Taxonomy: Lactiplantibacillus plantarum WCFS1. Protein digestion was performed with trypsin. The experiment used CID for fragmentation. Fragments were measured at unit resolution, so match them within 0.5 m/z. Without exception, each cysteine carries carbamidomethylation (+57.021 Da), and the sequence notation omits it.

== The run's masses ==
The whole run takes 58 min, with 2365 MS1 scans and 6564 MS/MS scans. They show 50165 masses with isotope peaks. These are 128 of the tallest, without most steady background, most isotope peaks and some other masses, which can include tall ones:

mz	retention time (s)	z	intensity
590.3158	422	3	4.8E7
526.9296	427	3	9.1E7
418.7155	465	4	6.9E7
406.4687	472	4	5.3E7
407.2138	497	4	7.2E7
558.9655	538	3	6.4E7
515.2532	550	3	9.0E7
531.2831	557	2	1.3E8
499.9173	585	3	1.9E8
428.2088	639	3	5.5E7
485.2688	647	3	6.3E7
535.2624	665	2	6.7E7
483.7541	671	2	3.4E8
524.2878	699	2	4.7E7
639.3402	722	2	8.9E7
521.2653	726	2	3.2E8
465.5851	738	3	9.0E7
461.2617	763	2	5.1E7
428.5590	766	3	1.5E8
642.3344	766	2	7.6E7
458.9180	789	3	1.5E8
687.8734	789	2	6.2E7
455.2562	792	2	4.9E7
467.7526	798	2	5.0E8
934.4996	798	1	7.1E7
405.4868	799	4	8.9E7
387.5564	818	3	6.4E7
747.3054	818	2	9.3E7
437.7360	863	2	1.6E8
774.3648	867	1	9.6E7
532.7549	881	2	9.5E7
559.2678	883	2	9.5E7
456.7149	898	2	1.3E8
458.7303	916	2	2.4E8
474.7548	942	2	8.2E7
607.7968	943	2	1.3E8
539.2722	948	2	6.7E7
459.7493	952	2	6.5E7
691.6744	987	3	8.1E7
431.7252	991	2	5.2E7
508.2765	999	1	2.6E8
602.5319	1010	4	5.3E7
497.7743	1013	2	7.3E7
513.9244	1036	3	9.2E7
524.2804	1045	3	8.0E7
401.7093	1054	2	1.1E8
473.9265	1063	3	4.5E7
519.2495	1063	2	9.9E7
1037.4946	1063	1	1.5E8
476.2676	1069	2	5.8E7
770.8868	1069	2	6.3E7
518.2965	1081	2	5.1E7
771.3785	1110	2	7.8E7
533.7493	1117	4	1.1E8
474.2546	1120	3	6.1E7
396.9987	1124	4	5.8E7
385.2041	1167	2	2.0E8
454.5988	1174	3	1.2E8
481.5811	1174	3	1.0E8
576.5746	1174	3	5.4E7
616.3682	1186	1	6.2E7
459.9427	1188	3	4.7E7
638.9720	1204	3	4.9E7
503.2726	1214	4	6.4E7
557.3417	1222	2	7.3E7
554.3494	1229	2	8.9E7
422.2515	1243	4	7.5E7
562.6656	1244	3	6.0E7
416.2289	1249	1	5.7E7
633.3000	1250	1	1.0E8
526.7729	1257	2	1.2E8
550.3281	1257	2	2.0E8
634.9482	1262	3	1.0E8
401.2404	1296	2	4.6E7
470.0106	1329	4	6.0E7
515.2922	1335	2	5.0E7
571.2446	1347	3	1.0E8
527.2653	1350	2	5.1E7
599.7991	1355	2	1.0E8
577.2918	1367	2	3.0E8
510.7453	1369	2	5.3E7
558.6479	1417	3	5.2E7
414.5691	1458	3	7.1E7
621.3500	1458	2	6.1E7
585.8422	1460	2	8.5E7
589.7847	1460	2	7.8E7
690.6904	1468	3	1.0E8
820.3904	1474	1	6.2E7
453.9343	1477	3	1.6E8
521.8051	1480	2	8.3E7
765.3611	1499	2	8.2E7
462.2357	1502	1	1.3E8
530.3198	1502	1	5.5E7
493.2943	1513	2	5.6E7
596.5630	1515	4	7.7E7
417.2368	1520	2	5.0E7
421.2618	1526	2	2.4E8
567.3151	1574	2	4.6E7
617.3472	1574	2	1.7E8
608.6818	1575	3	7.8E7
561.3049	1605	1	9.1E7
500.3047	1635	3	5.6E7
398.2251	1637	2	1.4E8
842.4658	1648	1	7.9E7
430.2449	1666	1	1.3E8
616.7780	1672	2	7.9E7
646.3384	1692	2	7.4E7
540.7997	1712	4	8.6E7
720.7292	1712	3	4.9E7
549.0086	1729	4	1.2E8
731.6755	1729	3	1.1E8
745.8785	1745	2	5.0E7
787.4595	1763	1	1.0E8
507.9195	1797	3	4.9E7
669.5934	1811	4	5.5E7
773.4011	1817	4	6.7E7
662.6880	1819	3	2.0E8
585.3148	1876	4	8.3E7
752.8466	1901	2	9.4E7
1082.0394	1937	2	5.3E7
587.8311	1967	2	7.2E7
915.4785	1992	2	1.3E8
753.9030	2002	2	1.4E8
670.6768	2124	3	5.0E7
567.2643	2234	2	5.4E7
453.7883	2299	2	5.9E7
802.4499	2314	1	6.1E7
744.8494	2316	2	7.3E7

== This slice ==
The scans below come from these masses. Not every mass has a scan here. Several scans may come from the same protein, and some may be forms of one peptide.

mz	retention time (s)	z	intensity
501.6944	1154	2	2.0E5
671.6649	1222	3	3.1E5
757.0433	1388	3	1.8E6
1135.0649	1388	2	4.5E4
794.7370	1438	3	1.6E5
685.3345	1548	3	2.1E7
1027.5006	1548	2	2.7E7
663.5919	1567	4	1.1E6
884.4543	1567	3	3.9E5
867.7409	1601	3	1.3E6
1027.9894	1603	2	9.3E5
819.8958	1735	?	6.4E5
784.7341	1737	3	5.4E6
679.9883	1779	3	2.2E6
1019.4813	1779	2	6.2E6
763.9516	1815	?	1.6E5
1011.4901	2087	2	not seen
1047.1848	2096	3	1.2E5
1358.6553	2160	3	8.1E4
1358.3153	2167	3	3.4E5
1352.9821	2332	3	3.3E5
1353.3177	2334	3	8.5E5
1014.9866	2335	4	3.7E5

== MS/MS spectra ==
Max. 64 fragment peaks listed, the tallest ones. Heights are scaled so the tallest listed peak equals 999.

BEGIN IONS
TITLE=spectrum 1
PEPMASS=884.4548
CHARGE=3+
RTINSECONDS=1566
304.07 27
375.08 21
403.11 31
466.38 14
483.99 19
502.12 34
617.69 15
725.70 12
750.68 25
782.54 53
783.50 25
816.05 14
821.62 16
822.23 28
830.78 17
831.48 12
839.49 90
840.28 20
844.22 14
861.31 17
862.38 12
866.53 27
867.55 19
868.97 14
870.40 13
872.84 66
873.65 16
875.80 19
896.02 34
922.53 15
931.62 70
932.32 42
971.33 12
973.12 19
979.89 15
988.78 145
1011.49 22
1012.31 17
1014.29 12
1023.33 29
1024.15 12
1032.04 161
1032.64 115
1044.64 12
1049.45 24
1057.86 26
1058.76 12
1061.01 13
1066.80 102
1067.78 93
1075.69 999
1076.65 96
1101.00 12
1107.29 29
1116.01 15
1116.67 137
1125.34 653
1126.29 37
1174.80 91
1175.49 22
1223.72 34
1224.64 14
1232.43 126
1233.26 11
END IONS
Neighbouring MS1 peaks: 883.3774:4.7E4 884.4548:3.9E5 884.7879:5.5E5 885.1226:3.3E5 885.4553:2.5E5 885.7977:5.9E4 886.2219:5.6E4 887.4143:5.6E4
Best match: STDVVSSNALNNTNEGLYRLGKNGK
How sure: 99%
Source protein: Oligopeptide ABC transporter, substrate binding protein (oppA, F9UN51)
Identified fragments:
1075.69  y20++
1125.34  y21++
1032.04  y19++
988.78  y18++
1232.43  y23++
1174.80  y22++
839.49  y15++
782.54  y14++
896.02  y16++
502.12  b5
403.11  b4
304.07  b3
750.68  y21+++

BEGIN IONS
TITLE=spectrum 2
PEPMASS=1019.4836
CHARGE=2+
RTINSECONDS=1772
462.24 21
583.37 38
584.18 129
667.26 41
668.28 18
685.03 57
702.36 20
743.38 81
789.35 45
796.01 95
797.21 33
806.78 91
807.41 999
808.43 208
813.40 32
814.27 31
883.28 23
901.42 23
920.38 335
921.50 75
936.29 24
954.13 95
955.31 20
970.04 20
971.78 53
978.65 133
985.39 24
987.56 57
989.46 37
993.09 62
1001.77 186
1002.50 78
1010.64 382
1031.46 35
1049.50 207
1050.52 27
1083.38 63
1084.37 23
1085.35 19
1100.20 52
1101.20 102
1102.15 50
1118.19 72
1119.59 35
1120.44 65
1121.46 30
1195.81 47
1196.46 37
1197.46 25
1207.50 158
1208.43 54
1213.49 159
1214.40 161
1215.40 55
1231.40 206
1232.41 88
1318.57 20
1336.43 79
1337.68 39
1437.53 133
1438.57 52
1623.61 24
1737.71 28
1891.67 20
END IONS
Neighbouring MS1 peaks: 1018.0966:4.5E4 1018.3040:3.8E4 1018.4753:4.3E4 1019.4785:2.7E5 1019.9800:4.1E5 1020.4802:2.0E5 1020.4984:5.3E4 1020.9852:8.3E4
Best match: QTANWTESAELPTM(ox)DISK
How sure: 99%
Source protein: Oligopeptide ABC transporter, substrate binding protein (oppA, F9UN51)
Identified fragments:
807.41  y7
1010.64  parent-H2O++
920.38  y8
808.43  y7 isotope
1049.50  y9
1231.40  b11
1214.40  b11-NH3
1213.49  b11-H2O
1207.50  y11
1437.53  y13
584.18  b5-NH3
1101.20  b10-NH3
1232.41  b11 isotope
1336.43  y12
921.50  y8 isotope
1118.19  b10
1120.44  y10
685.03  b6-NH3
1215.40  b11-NH3 isotope
1208.43  y11 isotope
1438.57  y13 isotope
1102.15  b10-NH3 isotope
789.35  y7-H2O
989.46  b9
1031.46  y9-H2O
813.40  b7-H2O
1121.46  y10 isotope
1737.71  y15
1050.52  y9 isotope
1623.61  y14
901.42  b8-NH3
462.24  y4
702.36  b6
1318.57  y12-H2O

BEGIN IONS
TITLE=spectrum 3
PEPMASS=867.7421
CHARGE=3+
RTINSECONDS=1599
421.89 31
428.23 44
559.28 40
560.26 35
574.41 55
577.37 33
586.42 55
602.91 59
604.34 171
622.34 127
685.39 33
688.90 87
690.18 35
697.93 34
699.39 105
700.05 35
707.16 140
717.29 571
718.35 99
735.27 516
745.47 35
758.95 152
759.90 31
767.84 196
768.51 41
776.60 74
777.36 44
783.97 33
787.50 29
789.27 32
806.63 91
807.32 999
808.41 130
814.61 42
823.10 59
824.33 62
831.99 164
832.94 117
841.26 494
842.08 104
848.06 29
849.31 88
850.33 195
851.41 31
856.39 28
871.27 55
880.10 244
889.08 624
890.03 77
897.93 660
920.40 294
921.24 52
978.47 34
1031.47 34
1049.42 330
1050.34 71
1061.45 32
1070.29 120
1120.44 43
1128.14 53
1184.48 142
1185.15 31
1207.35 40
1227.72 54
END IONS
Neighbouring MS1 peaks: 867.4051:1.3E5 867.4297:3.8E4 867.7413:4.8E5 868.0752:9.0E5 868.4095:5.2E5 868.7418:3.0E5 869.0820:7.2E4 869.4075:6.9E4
Relative to scan 2, this peptide measures about 563.25 Da heavier. Recurring here: that scan's y7, y8, y9 and y10.
Best match: SSSSSKQTANWTESAELPTM(ox)DISK
How sure: 90%
Source protein: Oligopeptide ABC transporter, substrate binding protein (oppA, F9UN51)
Identified fragments:
807.32  y7
897.93  b17++
889.08  b17-H2O++
841.26  b16++
1049.42  y9
920.40  y8
767.84  b15-H2O++
604.34  y11++
1184.48  b22++
808.41  y7 isotope
1070.29  b20++
688.90  b13-H2O++
1050.34  y9 isotope
1128.14  b21++
921.24  y8 isotope
1120.44  y10
1031.47  y9-H2O
697.93  b13++
978.47  b10
789.27  y7-H2O

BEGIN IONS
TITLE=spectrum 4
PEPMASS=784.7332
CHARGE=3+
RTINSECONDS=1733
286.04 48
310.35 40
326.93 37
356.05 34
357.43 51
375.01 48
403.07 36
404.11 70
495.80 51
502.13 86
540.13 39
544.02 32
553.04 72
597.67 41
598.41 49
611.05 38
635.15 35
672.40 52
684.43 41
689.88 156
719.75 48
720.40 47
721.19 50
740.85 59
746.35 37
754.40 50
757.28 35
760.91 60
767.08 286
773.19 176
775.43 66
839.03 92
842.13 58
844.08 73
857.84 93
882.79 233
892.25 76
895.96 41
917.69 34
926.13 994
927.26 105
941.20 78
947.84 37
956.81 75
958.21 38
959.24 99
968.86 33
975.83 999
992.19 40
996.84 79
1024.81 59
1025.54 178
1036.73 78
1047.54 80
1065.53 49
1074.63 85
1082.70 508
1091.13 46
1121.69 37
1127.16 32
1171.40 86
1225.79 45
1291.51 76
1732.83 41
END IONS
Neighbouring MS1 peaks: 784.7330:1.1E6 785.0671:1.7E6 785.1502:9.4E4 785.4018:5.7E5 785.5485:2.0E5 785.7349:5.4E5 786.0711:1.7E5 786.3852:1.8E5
Against scan 1, this peptide measures about 299.16 Da lighter. The peaks in common include that scan's b4 and b5. Shifted by that mass, divided by the ion's charge: scan 1's y15++ to 689.88 (y12++ here), y16++ to 746.35 (y13++ here), y18++ to 839.03 (y15++ here), y19++ to 882.79 (y16++ here), y20++ to 926.13 (y17++ here).
Best match: STDVVSSNALNNTNEGLYRLGK
How sure: 99%
Source protein: Oligopeptide ABC transporter, substrate binding protein (oppA, F9UN51)
Identified fragments:
975.83  y18++
926.13  y17++
1082.70  y20++
882.79  y16++
773.19  y14-H2O++ or b8-NH3
689.88  y12++
839.03  y15++
502.13  b5
286.04  b3-H2O
746.35  y13++
403.07  b4

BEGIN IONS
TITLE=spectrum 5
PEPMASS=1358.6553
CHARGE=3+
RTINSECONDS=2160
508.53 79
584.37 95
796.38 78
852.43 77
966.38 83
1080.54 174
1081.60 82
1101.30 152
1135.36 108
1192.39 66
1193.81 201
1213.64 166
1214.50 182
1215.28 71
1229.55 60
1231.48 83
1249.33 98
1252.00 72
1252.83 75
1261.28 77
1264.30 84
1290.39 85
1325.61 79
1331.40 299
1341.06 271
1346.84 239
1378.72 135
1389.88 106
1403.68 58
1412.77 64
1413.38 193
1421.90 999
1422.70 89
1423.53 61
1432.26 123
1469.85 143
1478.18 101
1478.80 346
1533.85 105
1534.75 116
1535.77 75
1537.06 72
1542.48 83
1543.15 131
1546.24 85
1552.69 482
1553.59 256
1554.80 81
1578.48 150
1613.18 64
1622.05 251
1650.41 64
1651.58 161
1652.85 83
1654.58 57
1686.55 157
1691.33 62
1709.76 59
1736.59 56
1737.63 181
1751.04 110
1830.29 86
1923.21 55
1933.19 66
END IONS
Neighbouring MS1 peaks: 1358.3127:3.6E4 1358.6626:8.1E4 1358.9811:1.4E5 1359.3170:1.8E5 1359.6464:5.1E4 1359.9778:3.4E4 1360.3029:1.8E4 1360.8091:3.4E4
Best match: QTANWTESAELPTM(ox)DISKSTDVVSSNALNNTNEGLYR with an M+1 precursor
How sure: 55%
Alternatives: QTANWTESAELPTM(ox)DISKSTDVVSSN(deam)ALNNTNEGLYR (5%)
Source protein: Oligopeptide ABC transporter, substrate binding protein (oppA, F9UN51), if the peptide is right
Identified fragments (best match):
1421.90  y26++
1552.69  y14
1553.59  y14 isotope
1622.05  y30++
1193.81  y10
1214.50  b11-NH3 or y33-H2O+++
1080.54  y9
1213.64  b11-H2O
1686.55  y31++
1578.48  y29++
1378.72  y12
1543.15  y28++
1534.75  y14-H2O
1751.04  y16
1135.36  y21++
1533.85  y28-H2O++
1478.18  y27++
1249.33  y23++
584.37  b5-NH3
1830.29  y33++
1231.48  b11
1652.85  b31-H2O++
966.38  y8
1081.60  y9 isotope
508.53  y4
1261.28  b23++
852.43  y7
1709.76  b32-H2O++

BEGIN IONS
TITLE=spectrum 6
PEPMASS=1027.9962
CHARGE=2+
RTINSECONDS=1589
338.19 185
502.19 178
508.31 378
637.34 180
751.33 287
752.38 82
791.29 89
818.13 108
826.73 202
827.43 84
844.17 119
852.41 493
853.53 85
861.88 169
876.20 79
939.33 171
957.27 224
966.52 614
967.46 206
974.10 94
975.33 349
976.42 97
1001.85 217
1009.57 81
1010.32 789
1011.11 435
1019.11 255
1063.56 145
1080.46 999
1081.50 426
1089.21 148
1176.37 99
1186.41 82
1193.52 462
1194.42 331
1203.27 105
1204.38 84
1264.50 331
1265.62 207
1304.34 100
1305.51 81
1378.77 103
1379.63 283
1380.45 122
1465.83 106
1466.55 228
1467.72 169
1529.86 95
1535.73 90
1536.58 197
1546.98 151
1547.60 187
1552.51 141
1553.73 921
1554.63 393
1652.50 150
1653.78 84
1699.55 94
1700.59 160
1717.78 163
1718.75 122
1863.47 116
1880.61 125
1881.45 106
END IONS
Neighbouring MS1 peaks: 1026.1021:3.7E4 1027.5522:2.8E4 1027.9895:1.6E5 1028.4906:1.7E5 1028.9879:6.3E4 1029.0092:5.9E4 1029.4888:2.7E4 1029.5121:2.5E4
Best match: STDVVSSN(deam)ALNNTNEGLYR
How sure: 95%
Source protein: Oligopeptide ABC transporter, substrate binding protein (oppA, F9UN51)
Identified fragments:
1080.46  y9
1553.73  y14
966.52  y8
852.41  y7
1193.52  y10
1081.50  y9 isotope
1554.63  y14 isotope
508.31  y4
975.33  b10
1194.42  y10 isotope
1264.50  y11
751.33  y6
1379.63  y12
1019.11  parent-H2O++
1466.55  y13
1265.62  y11 isotope
967.46  y8 isotope
1536.58  y14-NH3
1547.60  b15
338.19  y2
637.34  y5
502.19  b5
1467.72  y13 isotope
1717.78  b17
1718.75  b17 isotope
1380.45  y12 isotope
976.42  b10 isotope
1535.73  y14-H2O
791.29  b8
853.53  y7 isotope
1186.41  b12-NH3
752.38  y6 isotope
876.20  y16++

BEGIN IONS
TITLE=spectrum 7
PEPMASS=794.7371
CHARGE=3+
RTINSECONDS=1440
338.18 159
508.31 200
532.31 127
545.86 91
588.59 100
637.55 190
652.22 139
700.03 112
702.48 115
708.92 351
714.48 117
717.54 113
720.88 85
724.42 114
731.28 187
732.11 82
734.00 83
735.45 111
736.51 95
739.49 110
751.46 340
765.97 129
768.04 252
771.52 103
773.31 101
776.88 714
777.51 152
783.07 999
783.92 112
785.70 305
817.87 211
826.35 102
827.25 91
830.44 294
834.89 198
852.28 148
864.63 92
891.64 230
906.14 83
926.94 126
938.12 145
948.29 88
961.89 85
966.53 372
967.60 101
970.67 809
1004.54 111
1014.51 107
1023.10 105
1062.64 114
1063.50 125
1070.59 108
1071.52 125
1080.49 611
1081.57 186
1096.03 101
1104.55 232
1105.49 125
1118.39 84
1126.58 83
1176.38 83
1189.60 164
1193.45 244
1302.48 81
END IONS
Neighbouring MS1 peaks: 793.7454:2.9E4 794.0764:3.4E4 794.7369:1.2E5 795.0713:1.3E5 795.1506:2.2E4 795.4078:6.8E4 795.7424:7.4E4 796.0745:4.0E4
Relative to scan 6, this peptide measures about 327.21 Da heavier. Recurring here: scan 6's y2, y4, y6, y7, y9 and y10. Shifted by that mass: scan 6's b8 to 1118.39 (b11 here).
Best match: ISKSTDVVSSNALNNTNEGLYR
How sure: 99%
Source protein: Oligopeptide ABC transporter, substrate binding protein (oppA, F9UN51)
Identified fragments:
776.88  y14++
1080.49  y9
966.53  y8 or b19++
708.92  b14++
751.46  y6
830.44  b8
1193.45  y10
1104.55  b21++
508.31  y4
731.28  b7
1081.57  y9 isotope
1189.60  b12
338.18  y2
852.28  y7
938.12  b18++
652.22  b13++
765.97  b15++
1063.50  y9-NH3
700.03  b14-H2O++
1004.54  b10
1023.10  b20++
826.35  y15++
864.63  b17-H2O++
1118.39  b11
732.11  b7 isotope

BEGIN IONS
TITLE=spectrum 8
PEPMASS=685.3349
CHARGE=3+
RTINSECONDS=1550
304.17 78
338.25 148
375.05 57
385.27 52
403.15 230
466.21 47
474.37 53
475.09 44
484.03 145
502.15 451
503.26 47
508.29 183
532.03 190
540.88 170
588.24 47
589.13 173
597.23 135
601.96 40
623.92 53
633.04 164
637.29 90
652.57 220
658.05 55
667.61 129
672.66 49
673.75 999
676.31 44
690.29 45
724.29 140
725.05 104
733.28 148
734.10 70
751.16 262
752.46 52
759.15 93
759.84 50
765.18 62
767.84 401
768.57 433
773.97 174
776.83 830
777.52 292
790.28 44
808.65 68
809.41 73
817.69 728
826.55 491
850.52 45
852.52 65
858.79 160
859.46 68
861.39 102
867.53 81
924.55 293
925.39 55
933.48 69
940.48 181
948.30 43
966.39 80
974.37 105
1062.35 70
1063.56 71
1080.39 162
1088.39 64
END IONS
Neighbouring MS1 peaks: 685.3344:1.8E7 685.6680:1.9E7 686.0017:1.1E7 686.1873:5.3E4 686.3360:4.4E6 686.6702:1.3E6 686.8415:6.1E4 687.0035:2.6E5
Against scan 6, this peptide measures about 0.99 Da lighter. The peaks in common include that scan's b5, y2, y4, y5, y6, y7, y8 and y9.
Best match: STDVVSSNALNNTNEGLYR
How sure: 99%
Source protein: Oligopeptide ABC transporter, substrate binding protein (oppA, F9UN51)
Identified fragments:
776.83  y14++
826.55  y15++
502.15  b5
767.84  y14-H2O++
924.55  y17-H2O++
751.16  y6
403.15  b4
652.57  b13++
508.29  y4
940.48  b18++
773.97  b15++
589.13  b6
540.88  y9++
633.04  y11++
1080.39  y9
858.79  b17++
733.28  y13++ or y6-H2O
338.25  y2
484.03  b5-H2O or y8++
724.29  y13-H2O++
597.23  y10++
974.37  b10
861.39  b9
637.29  y5
966.39  y8
304.17  b3
933.48  y17++
852.52  y7
1088.39  b11
503.26  b5 isotope
790.28  b8
676.31  b7
948.30  y8-H2O

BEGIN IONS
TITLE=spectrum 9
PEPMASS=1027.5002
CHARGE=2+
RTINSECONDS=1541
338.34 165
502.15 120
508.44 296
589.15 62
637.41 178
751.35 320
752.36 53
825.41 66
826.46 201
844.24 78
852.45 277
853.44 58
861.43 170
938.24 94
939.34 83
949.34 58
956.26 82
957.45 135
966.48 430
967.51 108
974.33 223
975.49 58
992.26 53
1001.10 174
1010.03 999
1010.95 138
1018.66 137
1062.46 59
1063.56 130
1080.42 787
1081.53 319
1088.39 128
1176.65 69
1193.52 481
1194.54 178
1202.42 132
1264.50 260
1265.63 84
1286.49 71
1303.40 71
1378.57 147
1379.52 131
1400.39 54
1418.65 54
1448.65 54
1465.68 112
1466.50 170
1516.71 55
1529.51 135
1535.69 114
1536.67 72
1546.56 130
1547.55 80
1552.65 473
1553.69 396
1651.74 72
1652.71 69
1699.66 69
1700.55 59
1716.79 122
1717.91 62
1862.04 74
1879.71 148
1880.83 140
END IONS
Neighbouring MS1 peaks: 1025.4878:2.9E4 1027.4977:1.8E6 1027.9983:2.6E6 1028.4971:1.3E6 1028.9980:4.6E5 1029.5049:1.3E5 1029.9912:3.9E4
Same neutral mass as scan 8, in a different charge state and at about the same time. Shared peaks include that scan's y2, y4, y5, y6, y7, y8, y9 and y15++.
Best match: STDVVSSNALNNTNEGLYR
How sure: 99%
Source protein: Oligopeptide ABC transporter, substrate binding protein (oppA, F9UN51)
Identified fragments:
1080.42  y9
1193.52  y10
1552.65  y14
966.48  y8
1553.69  y14 isotope
751.35  y6
1081.53  y9 isotope
508.44  y4
852.45  y7
1264.50  y11
974.33  b10
826.46  y15++
637.41  y5
1194.54  y10 isotope
861.43  b9
338.34  y2
1879.71  b18
1378.57  y12
1880.83  b18 isotope
1018.66  parent-H2O++
957.45  b10-NH3
1529.51  b15-NH3
1202.42  b12
1379.52  y12 isotope
1063.56  y9-NH3
1546.56  b15
1088.39  b11
1716.79  b17
502.15  b5
1535.69  y14-NH3
1465.68  y13
967.51  y8 isotope
1265.63  y11 isotope
956.26  b10-H2O
1547.55  b15 isotope
844.24  b9-NH3
1536.67  y14-NH3 isotope
1651.74  y15
1286.49  b13-NH3
1303.40  b13
1652.71  y15 isotope
1699.66  b17-NH3
1176.65  y10-NH3
1717.91  b17 isotope
589.15  b6
1062.46  y9-H2O
1700.55  b17-NH3 isotope
975.49  b10 isotope
949.34  y8-NH3
853.44  y7 isotope
1400.39  b14-NH3
1448.65  y13-NH3
752.36  y6 isotope

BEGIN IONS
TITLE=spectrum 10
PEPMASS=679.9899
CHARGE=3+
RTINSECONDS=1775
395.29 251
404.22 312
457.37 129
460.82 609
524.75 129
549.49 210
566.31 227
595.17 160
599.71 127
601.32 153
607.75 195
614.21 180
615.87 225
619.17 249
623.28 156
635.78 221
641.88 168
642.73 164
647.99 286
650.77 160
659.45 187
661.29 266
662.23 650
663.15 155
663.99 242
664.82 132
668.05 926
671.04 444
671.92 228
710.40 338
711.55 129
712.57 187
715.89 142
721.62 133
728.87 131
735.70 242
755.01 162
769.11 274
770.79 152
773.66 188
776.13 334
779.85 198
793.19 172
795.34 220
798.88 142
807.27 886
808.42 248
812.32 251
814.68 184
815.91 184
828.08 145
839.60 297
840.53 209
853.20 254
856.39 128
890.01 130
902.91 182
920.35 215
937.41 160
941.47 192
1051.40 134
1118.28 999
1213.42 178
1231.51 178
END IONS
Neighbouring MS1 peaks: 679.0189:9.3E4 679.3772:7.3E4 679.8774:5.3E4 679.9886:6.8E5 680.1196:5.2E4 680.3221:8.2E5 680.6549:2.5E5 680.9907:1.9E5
Same neutral mass as scan 2, at another charge and at about the same time. The peaks in common include that scan's b10, b11, y7 and y8.
Best match: QTANWTESAELPTM(ox)DISK
How sure: 90%
Source protein: Oligopeptide ABC transporter, substrate binding protein (oppA, F9UN51)
Identified fragments:
1118.28  b10
807.27  y7
460.82  y8++
710.40  y6
404.22  y7++
812.32  y14++
808.42  y7 isotope
920.35  y8
902.91  b16++
1231.51  b11
601.32  b5
711.55  y6 isotope

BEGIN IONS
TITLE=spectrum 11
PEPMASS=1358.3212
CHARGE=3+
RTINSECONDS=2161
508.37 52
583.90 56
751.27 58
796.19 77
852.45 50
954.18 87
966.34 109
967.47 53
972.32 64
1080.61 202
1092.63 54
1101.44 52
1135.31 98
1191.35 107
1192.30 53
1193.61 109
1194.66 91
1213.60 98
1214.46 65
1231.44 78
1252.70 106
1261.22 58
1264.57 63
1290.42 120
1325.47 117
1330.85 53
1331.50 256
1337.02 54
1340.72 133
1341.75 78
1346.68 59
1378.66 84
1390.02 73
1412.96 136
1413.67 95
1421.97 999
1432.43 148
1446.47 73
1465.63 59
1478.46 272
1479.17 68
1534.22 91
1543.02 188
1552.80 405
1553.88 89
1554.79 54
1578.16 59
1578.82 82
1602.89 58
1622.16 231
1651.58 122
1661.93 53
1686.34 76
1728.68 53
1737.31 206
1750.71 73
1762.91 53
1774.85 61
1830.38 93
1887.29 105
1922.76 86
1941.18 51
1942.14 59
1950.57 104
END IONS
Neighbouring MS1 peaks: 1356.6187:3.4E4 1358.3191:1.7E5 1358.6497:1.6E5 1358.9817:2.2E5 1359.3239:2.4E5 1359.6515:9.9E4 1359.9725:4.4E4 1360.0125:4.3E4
Relative to scan 10, the neutral mass is about 2034.99 Da heavier. Shared peaks include scan 10's b11. Moved by the same mass, divided by the ion's charge: that scan's y7++ to 1421.97 (y26++ here), y8++ to 1478.46 (y27++ here).
Best match: QTANWTESAELPTM(ox)DISKSTDVVSSNALNNTNEGLYR
How sure: 98%
Source protein: Oligopeptide ABC transporter, substrate binding protein (oppA, F9UN51)
Identified fragments:
1421.97  y26++
1552.80  y14
1478.46  y27++
1622.16  y30++
1737.31  y32++
1080.61  y9
1543.02  y28++
1651.58  y15
1193.61  y10
966.34  y8
1887.29  y34++
1135.31  y21++
1213.60  b11-H2O
1194.66  y10 isotope
1534.22  y28-NH3++ or y28-H2O++
1553.88  y14 isotope
1922.76  y35++
1378.66  y12
1231.44  b11
1686.34  y31++
1750.71  y16
972.32  b9-NH3
1264.57  y11
1465.63  y13
1578.16  y29++
1261.22  b23++
1661.93  b31++
967.47  y8 isotope
508.37  y4
1101.44  b10-NH3
852.45  y7

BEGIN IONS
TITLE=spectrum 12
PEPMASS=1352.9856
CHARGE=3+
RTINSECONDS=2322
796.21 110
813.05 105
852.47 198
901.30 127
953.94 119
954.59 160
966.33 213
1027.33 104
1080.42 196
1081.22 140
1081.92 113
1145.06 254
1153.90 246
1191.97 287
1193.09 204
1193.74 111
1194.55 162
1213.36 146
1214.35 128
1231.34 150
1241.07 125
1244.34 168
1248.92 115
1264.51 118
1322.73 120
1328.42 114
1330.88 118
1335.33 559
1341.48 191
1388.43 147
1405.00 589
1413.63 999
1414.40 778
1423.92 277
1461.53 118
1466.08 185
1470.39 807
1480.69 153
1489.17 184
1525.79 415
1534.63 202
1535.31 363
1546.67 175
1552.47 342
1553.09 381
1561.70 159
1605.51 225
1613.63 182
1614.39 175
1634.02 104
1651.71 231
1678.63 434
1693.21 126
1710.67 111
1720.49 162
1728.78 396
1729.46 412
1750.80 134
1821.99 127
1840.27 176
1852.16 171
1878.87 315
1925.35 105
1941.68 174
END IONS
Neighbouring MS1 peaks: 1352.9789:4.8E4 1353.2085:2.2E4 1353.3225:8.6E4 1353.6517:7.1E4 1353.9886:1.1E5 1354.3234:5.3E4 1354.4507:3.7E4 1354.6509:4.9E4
Compared with scan 11, the neutral mass is about 16.01 Da lighter. The peaks in common include that scan's y7, y8, y9, y10, y11, y14, y15 and y16. Shifted by that mass, divided by the ion's charge: that scan's y26++ to 1413.63, y27++ to 1470.39, y31++ to 1678.63, y34++ to 1878.87.
Best match: QTANWTESAELPTMDISKSTDVVSSNALNNTNEGLYR
How sure: 99%
Source protein: Oligopeptide ABC transporter, substrate binding protein (oppA, F9UN51)
Identified fragments:
1413.63  y26++
1470.39  y27++
1678.63  y31++
1525.79  y28-H2O++
1728.78  y32++
1552.47  y14
1878.87  y34++
1191.97  y22++
1145.06  b21-H2O++
1153.90  b21++
1651.71  y15
966.33  y8
1534.63  y28++ or y14-H2O
852.47  y7
1080.42  y9
1489.17  b28++
1613.63  y30++
1546.67  b29++
1941.68  b36++
1194.55  b22-H2O++
1231.34  b11
1750.80  y16
1821.99  y33++
901.30  b8-NH3
1264.51  y11
1248.92  y23++
1328.42  b12
1710.67  b32++
1193.74  y10
1027.33  y19++

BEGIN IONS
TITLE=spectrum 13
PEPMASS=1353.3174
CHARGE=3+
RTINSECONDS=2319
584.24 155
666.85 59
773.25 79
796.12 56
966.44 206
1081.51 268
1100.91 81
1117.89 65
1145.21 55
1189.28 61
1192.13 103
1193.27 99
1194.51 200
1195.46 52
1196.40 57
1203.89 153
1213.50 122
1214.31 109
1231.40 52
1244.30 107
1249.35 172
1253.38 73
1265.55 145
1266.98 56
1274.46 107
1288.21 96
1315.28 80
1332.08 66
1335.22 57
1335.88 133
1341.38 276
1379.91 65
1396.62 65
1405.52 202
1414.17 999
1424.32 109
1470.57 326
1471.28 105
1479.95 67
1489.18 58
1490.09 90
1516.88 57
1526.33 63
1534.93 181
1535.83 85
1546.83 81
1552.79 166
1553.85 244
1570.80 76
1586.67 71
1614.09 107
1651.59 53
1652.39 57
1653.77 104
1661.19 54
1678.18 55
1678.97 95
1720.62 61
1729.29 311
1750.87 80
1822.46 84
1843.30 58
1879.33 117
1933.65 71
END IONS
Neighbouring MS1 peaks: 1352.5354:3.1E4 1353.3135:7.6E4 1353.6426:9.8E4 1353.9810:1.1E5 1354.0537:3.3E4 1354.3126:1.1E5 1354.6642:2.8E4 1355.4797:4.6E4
Compared with scan 12, the neutral mass is about 1.00 Da heavier. The peaks in common include scan 12's b29++, y8, y22++, y27++, y30++, y31++, y33++ and y34++.
Best match: QTANWTESAELPTMDISKSTDVVSSNALN(deam)NTNEGLYR
How sure: 85%
Alternatives: QTANWTESAELPTMDISKSTDVVSSNALNNTN(deam)EGLYR (10%)
Source protein: Oligopeptide ABC transporter, substrate binding protein (oppA, F9UN51)
Identified fragments (best match):
1414.17  y26++
1470.57  y27++
1729.29  y32++
1081.51  y9
1553.85  y14
966.44  y8
1194.51  y10
584.24  b5-NH3
1203.89  b22++
1265.55  y11
1213.50  b11-H2O
1879.33  y34++
1214.31  b11-H2O isotope
1244.30  b23-H2O++
1614.09  y30++
1192.13  y22++
1678.97  y31++
1822.46  y33++
1546.83  b29++
1315.28  y24++
1570.80  y29++
1526.33  y28-H2O++
1489.18  b28++
1145.21  b21-H2O++
1231.40  b11
1195.46  y10 isotope

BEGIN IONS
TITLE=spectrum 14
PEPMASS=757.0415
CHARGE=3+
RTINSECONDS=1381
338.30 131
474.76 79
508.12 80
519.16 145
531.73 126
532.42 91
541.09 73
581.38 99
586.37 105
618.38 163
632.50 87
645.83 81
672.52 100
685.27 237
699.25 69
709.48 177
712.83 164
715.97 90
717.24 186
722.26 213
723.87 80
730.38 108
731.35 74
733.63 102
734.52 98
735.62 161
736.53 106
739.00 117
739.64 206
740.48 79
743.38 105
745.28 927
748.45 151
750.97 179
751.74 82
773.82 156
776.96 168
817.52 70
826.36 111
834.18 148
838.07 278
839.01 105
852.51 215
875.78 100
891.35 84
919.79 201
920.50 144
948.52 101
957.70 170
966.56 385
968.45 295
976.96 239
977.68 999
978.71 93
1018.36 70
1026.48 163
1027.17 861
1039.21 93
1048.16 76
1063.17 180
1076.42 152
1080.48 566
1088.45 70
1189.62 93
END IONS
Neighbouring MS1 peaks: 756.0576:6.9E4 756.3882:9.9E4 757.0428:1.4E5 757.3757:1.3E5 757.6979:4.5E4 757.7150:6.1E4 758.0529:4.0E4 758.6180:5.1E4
Relative to scan 7, the neutral mass is about 113.09 Da lighter. The peaks in common include that scan's y2, y4, y7, y9, y14++ and y15++. Shifted by that mass, divided by the ion's charge: that scan's b7 to 618.38 (b6 here), b8 to 717.24 (b7 here), b10 to 891.35 (b9 here), b12 to 1076.42 (b11 here), b15++ to 709.48 (b14++ here).
Best match: SKSTDVVSSNALNNTNEGLYR
How sure: 99%
Source protein: Oligopeptide ABC transporter, substrate binding protein (oppA, F9UN51)
Identified fragments:
1027.17  y19++
1080.48  y9
966.56  y8 or b19++
852.51  y7
717.24  b7
709.48  b14++
776.96  y14++
618.38  b6
1076.42  b11
519.16  b5
338.30  y2
826.36  y15++
733.63  y13++
948.52  y8-H2O
875.78  y16++
1189.62  b12
891.35  b9
508.12  y4
1048.16  b20++
541.09  y9++
1018.36  y19-H2O++
699.25  b7-H2O

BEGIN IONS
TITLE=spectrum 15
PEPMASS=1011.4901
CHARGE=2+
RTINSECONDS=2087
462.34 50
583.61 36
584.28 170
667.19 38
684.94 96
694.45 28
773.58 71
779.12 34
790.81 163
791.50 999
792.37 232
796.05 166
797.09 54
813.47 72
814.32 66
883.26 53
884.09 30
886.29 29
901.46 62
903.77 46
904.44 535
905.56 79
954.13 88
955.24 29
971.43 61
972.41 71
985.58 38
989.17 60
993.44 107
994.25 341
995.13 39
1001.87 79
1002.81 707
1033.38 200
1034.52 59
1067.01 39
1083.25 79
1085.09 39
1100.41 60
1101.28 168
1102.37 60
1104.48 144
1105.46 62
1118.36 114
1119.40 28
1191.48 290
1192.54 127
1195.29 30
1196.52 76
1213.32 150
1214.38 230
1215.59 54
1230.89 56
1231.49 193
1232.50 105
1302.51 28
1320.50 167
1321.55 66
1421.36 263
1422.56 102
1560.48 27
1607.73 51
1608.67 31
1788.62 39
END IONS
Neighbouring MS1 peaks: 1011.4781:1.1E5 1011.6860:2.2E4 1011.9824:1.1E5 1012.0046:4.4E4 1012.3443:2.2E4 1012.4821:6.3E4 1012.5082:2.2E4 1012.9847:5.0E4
Against scan 10, the neutral mass is about 15.98 Da lighter. The peaks in common include that scan's b10 and b11. Moved by the same mass: scan 10's y7 to 791.50, y8 to 904.44.
Best match: QTANWTESAELPTMDISK
How sure: 99%
Source protein: Oligopeptide ABC transporter, substrate binding protein (oppA, F9UN51)
Identified fragments:
791.50  y7
1002.81  parent-H2O++
904.44  y8
1191.48  y11
792.37  y7 isotope
1214.38  b11-NH3
1033.38  y9
1231.49  b11
584.28  b5-NH3
1101.28  b10-NH3
1320.50  y12
1213.32  b11-H2O
1104.48  y10
1192.54  y11 isotope
1118.36  b10
1232.50  b11 isotope
905.56  y8 isotope
972.41  b9-NH3
1321.55  y12 isotope
1105.46  y10 isotope
971.43  b9-H2O
1102.37  b10-NH3 isotope
1100.41  b10-H2O
1034.52  y9 isotope
1607.73  y14
1788.62  b16
1608.67  y14 isotope
886.29  y8-H2O
1302.51  y12-H2O
1119.40  b10 isotope
1560.48  b14

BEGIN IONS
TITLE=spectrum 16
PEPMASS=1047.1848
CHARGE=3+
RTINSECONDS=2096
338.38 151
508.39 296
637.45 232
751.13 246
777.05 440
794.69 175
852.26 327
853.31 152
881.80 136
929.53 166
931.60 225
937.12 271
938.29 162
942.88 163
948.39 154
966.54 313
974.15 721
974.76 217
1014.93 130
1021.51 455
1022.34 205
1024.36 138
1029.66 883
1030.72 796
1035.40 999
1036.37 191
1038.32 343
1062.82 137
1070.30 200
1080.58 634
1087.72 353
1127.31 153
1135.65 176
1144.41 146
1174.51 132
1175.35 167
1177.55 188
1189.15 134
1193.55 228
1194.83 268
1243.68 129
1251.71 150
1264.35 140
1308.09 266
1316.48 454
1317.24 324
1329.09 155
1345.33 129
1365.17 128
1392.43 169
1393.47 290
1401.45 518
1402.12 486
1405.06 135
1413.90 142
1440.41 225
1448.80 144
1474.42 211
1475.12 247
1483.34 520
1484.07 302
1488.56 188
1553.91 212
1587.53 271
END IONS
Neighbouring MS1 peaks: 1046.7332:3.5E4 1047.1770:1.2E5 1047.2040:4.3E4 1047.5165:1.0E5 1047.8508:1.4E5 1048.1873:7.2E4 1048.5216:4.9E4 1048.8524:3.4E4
Against scan 7, this peptide measures about 757.34 Da heavier. Recurring here: scan 7's y2, y4, y7, y9, y10 and y14++. Moved by the same mass, divided by the ion's charge: scan 7's b7 to 1488.56 (b14 here), b14++ to 1087.72 (b21++ here), b15++ to 1144.41 (b22++ here), b18++ to 1316.48 (b25++ here), b20++ to 1401.45 (b27++ here).
Best match: AELPTMDISKSTDVVSSNALNNTNEGLYR
How sure: 99%
Source protein: Oligopeptide ABC transporter, substrate binding protein (oppA, F9UN51)
Identified fragments:
974.15  b19++
1080.58  y9
1483.34  b28++
1401.45  b27++
1021.51  b20-H2O++
1316.48  b25++
777.05  y14++
1087.72  b21++
852.26  y7
966.54  y8
508.39  y4
751.13  y6 or y21-H2O+++
637.45  y5
1193.55  y10
1474.42  b28-H2O++
1488.56  b14
794.69  b15++ or y22+++
929.53  b18-H2O++
942.88  y26+++
948.39  y8-H2O
853.31  y7 isotope
338.38  y2
1144.41  b22++
1413.90  y26++
1264.35  y11
881.80  b17++
1345.33  b26++
1365.17  y25++

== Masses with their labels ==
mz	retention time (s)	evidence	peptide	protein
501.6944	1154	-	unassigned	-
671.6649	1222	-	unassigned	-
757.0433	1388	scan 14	SKSTDVVSSNALNNTNEGLYR	oppA
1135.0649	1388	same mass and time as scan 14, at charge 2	SKSTDVVSSNALNNTNEGLYR	oppA
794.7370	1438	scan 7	ISKSTDVVSSNALNNTNEGLYR	oppA
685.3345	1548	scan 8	STDVVSSNALNNTNEGLYR	oppA
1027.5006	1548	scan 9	STDVVSSNALNNTNEGLYR	oppA
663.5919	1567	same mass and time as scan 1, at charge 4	STDVVSSNALNNTNEGLYRLGKNGK	oppA
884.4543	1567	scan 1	STDVVSSNALNNTNEGLYRLGKNGK	oppA
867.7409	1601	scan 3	SSSSSKQTANWTESAELPTM(ox)DISK	oppA
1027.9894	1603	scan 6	STDVVSSN(deam)ALNNTNEGLYR	oppA
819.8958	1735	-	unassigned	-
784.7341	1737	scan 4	STDVVSSNALNNTNEGLYRLGK	oppA
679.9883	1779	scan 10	QTANWTESAELPTM(ox)DISK	oppA
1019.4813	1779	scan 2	QTANWTESAELPTM(ox)DISK	oppA
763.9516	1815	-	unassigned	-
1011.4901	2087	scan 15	QTANWTESAELPTMDISK	oppA
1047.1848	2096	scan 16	AELPTMDISKSTDVVSSNALNNTNEGLYR	oppA
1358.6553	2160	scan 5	QTANWTESAELPTM(ox)DISKSTDVVSSNALNNTNEGLYR with an M+1 precursor (uncertain)	oppA, if the peptide is right
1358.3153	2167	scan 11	QTANWTESAELPTM(ox)DISKSTDVVSSNALNNTNEGLYR	oppA
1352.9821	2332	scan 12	QTANWTESAELPTMDISKSTDVVSSNALNNTNEGLYR	oppA
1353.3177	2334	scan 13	QTANWTESAELPTMDISKSTDVVSSNALN(deam)NTNEGLYR (site uncertain)	oppA
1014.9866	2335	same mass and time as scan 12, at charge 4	QTANWTESAELPTMDISKSTDVVSSNALNNTNEGLYR	oppA

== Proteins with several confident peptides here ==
- Scans 1, 2, 3, 4, 6, 7, 8, 9, 10, 11, 12, 13, 14, 15 and 16: 9 peptides of Oligopeptide ABC transporter, substrate binding protein (oppA, F9UN51). These scans cover residues 28-76 of its 547 residues. Scan 5 may belong here too.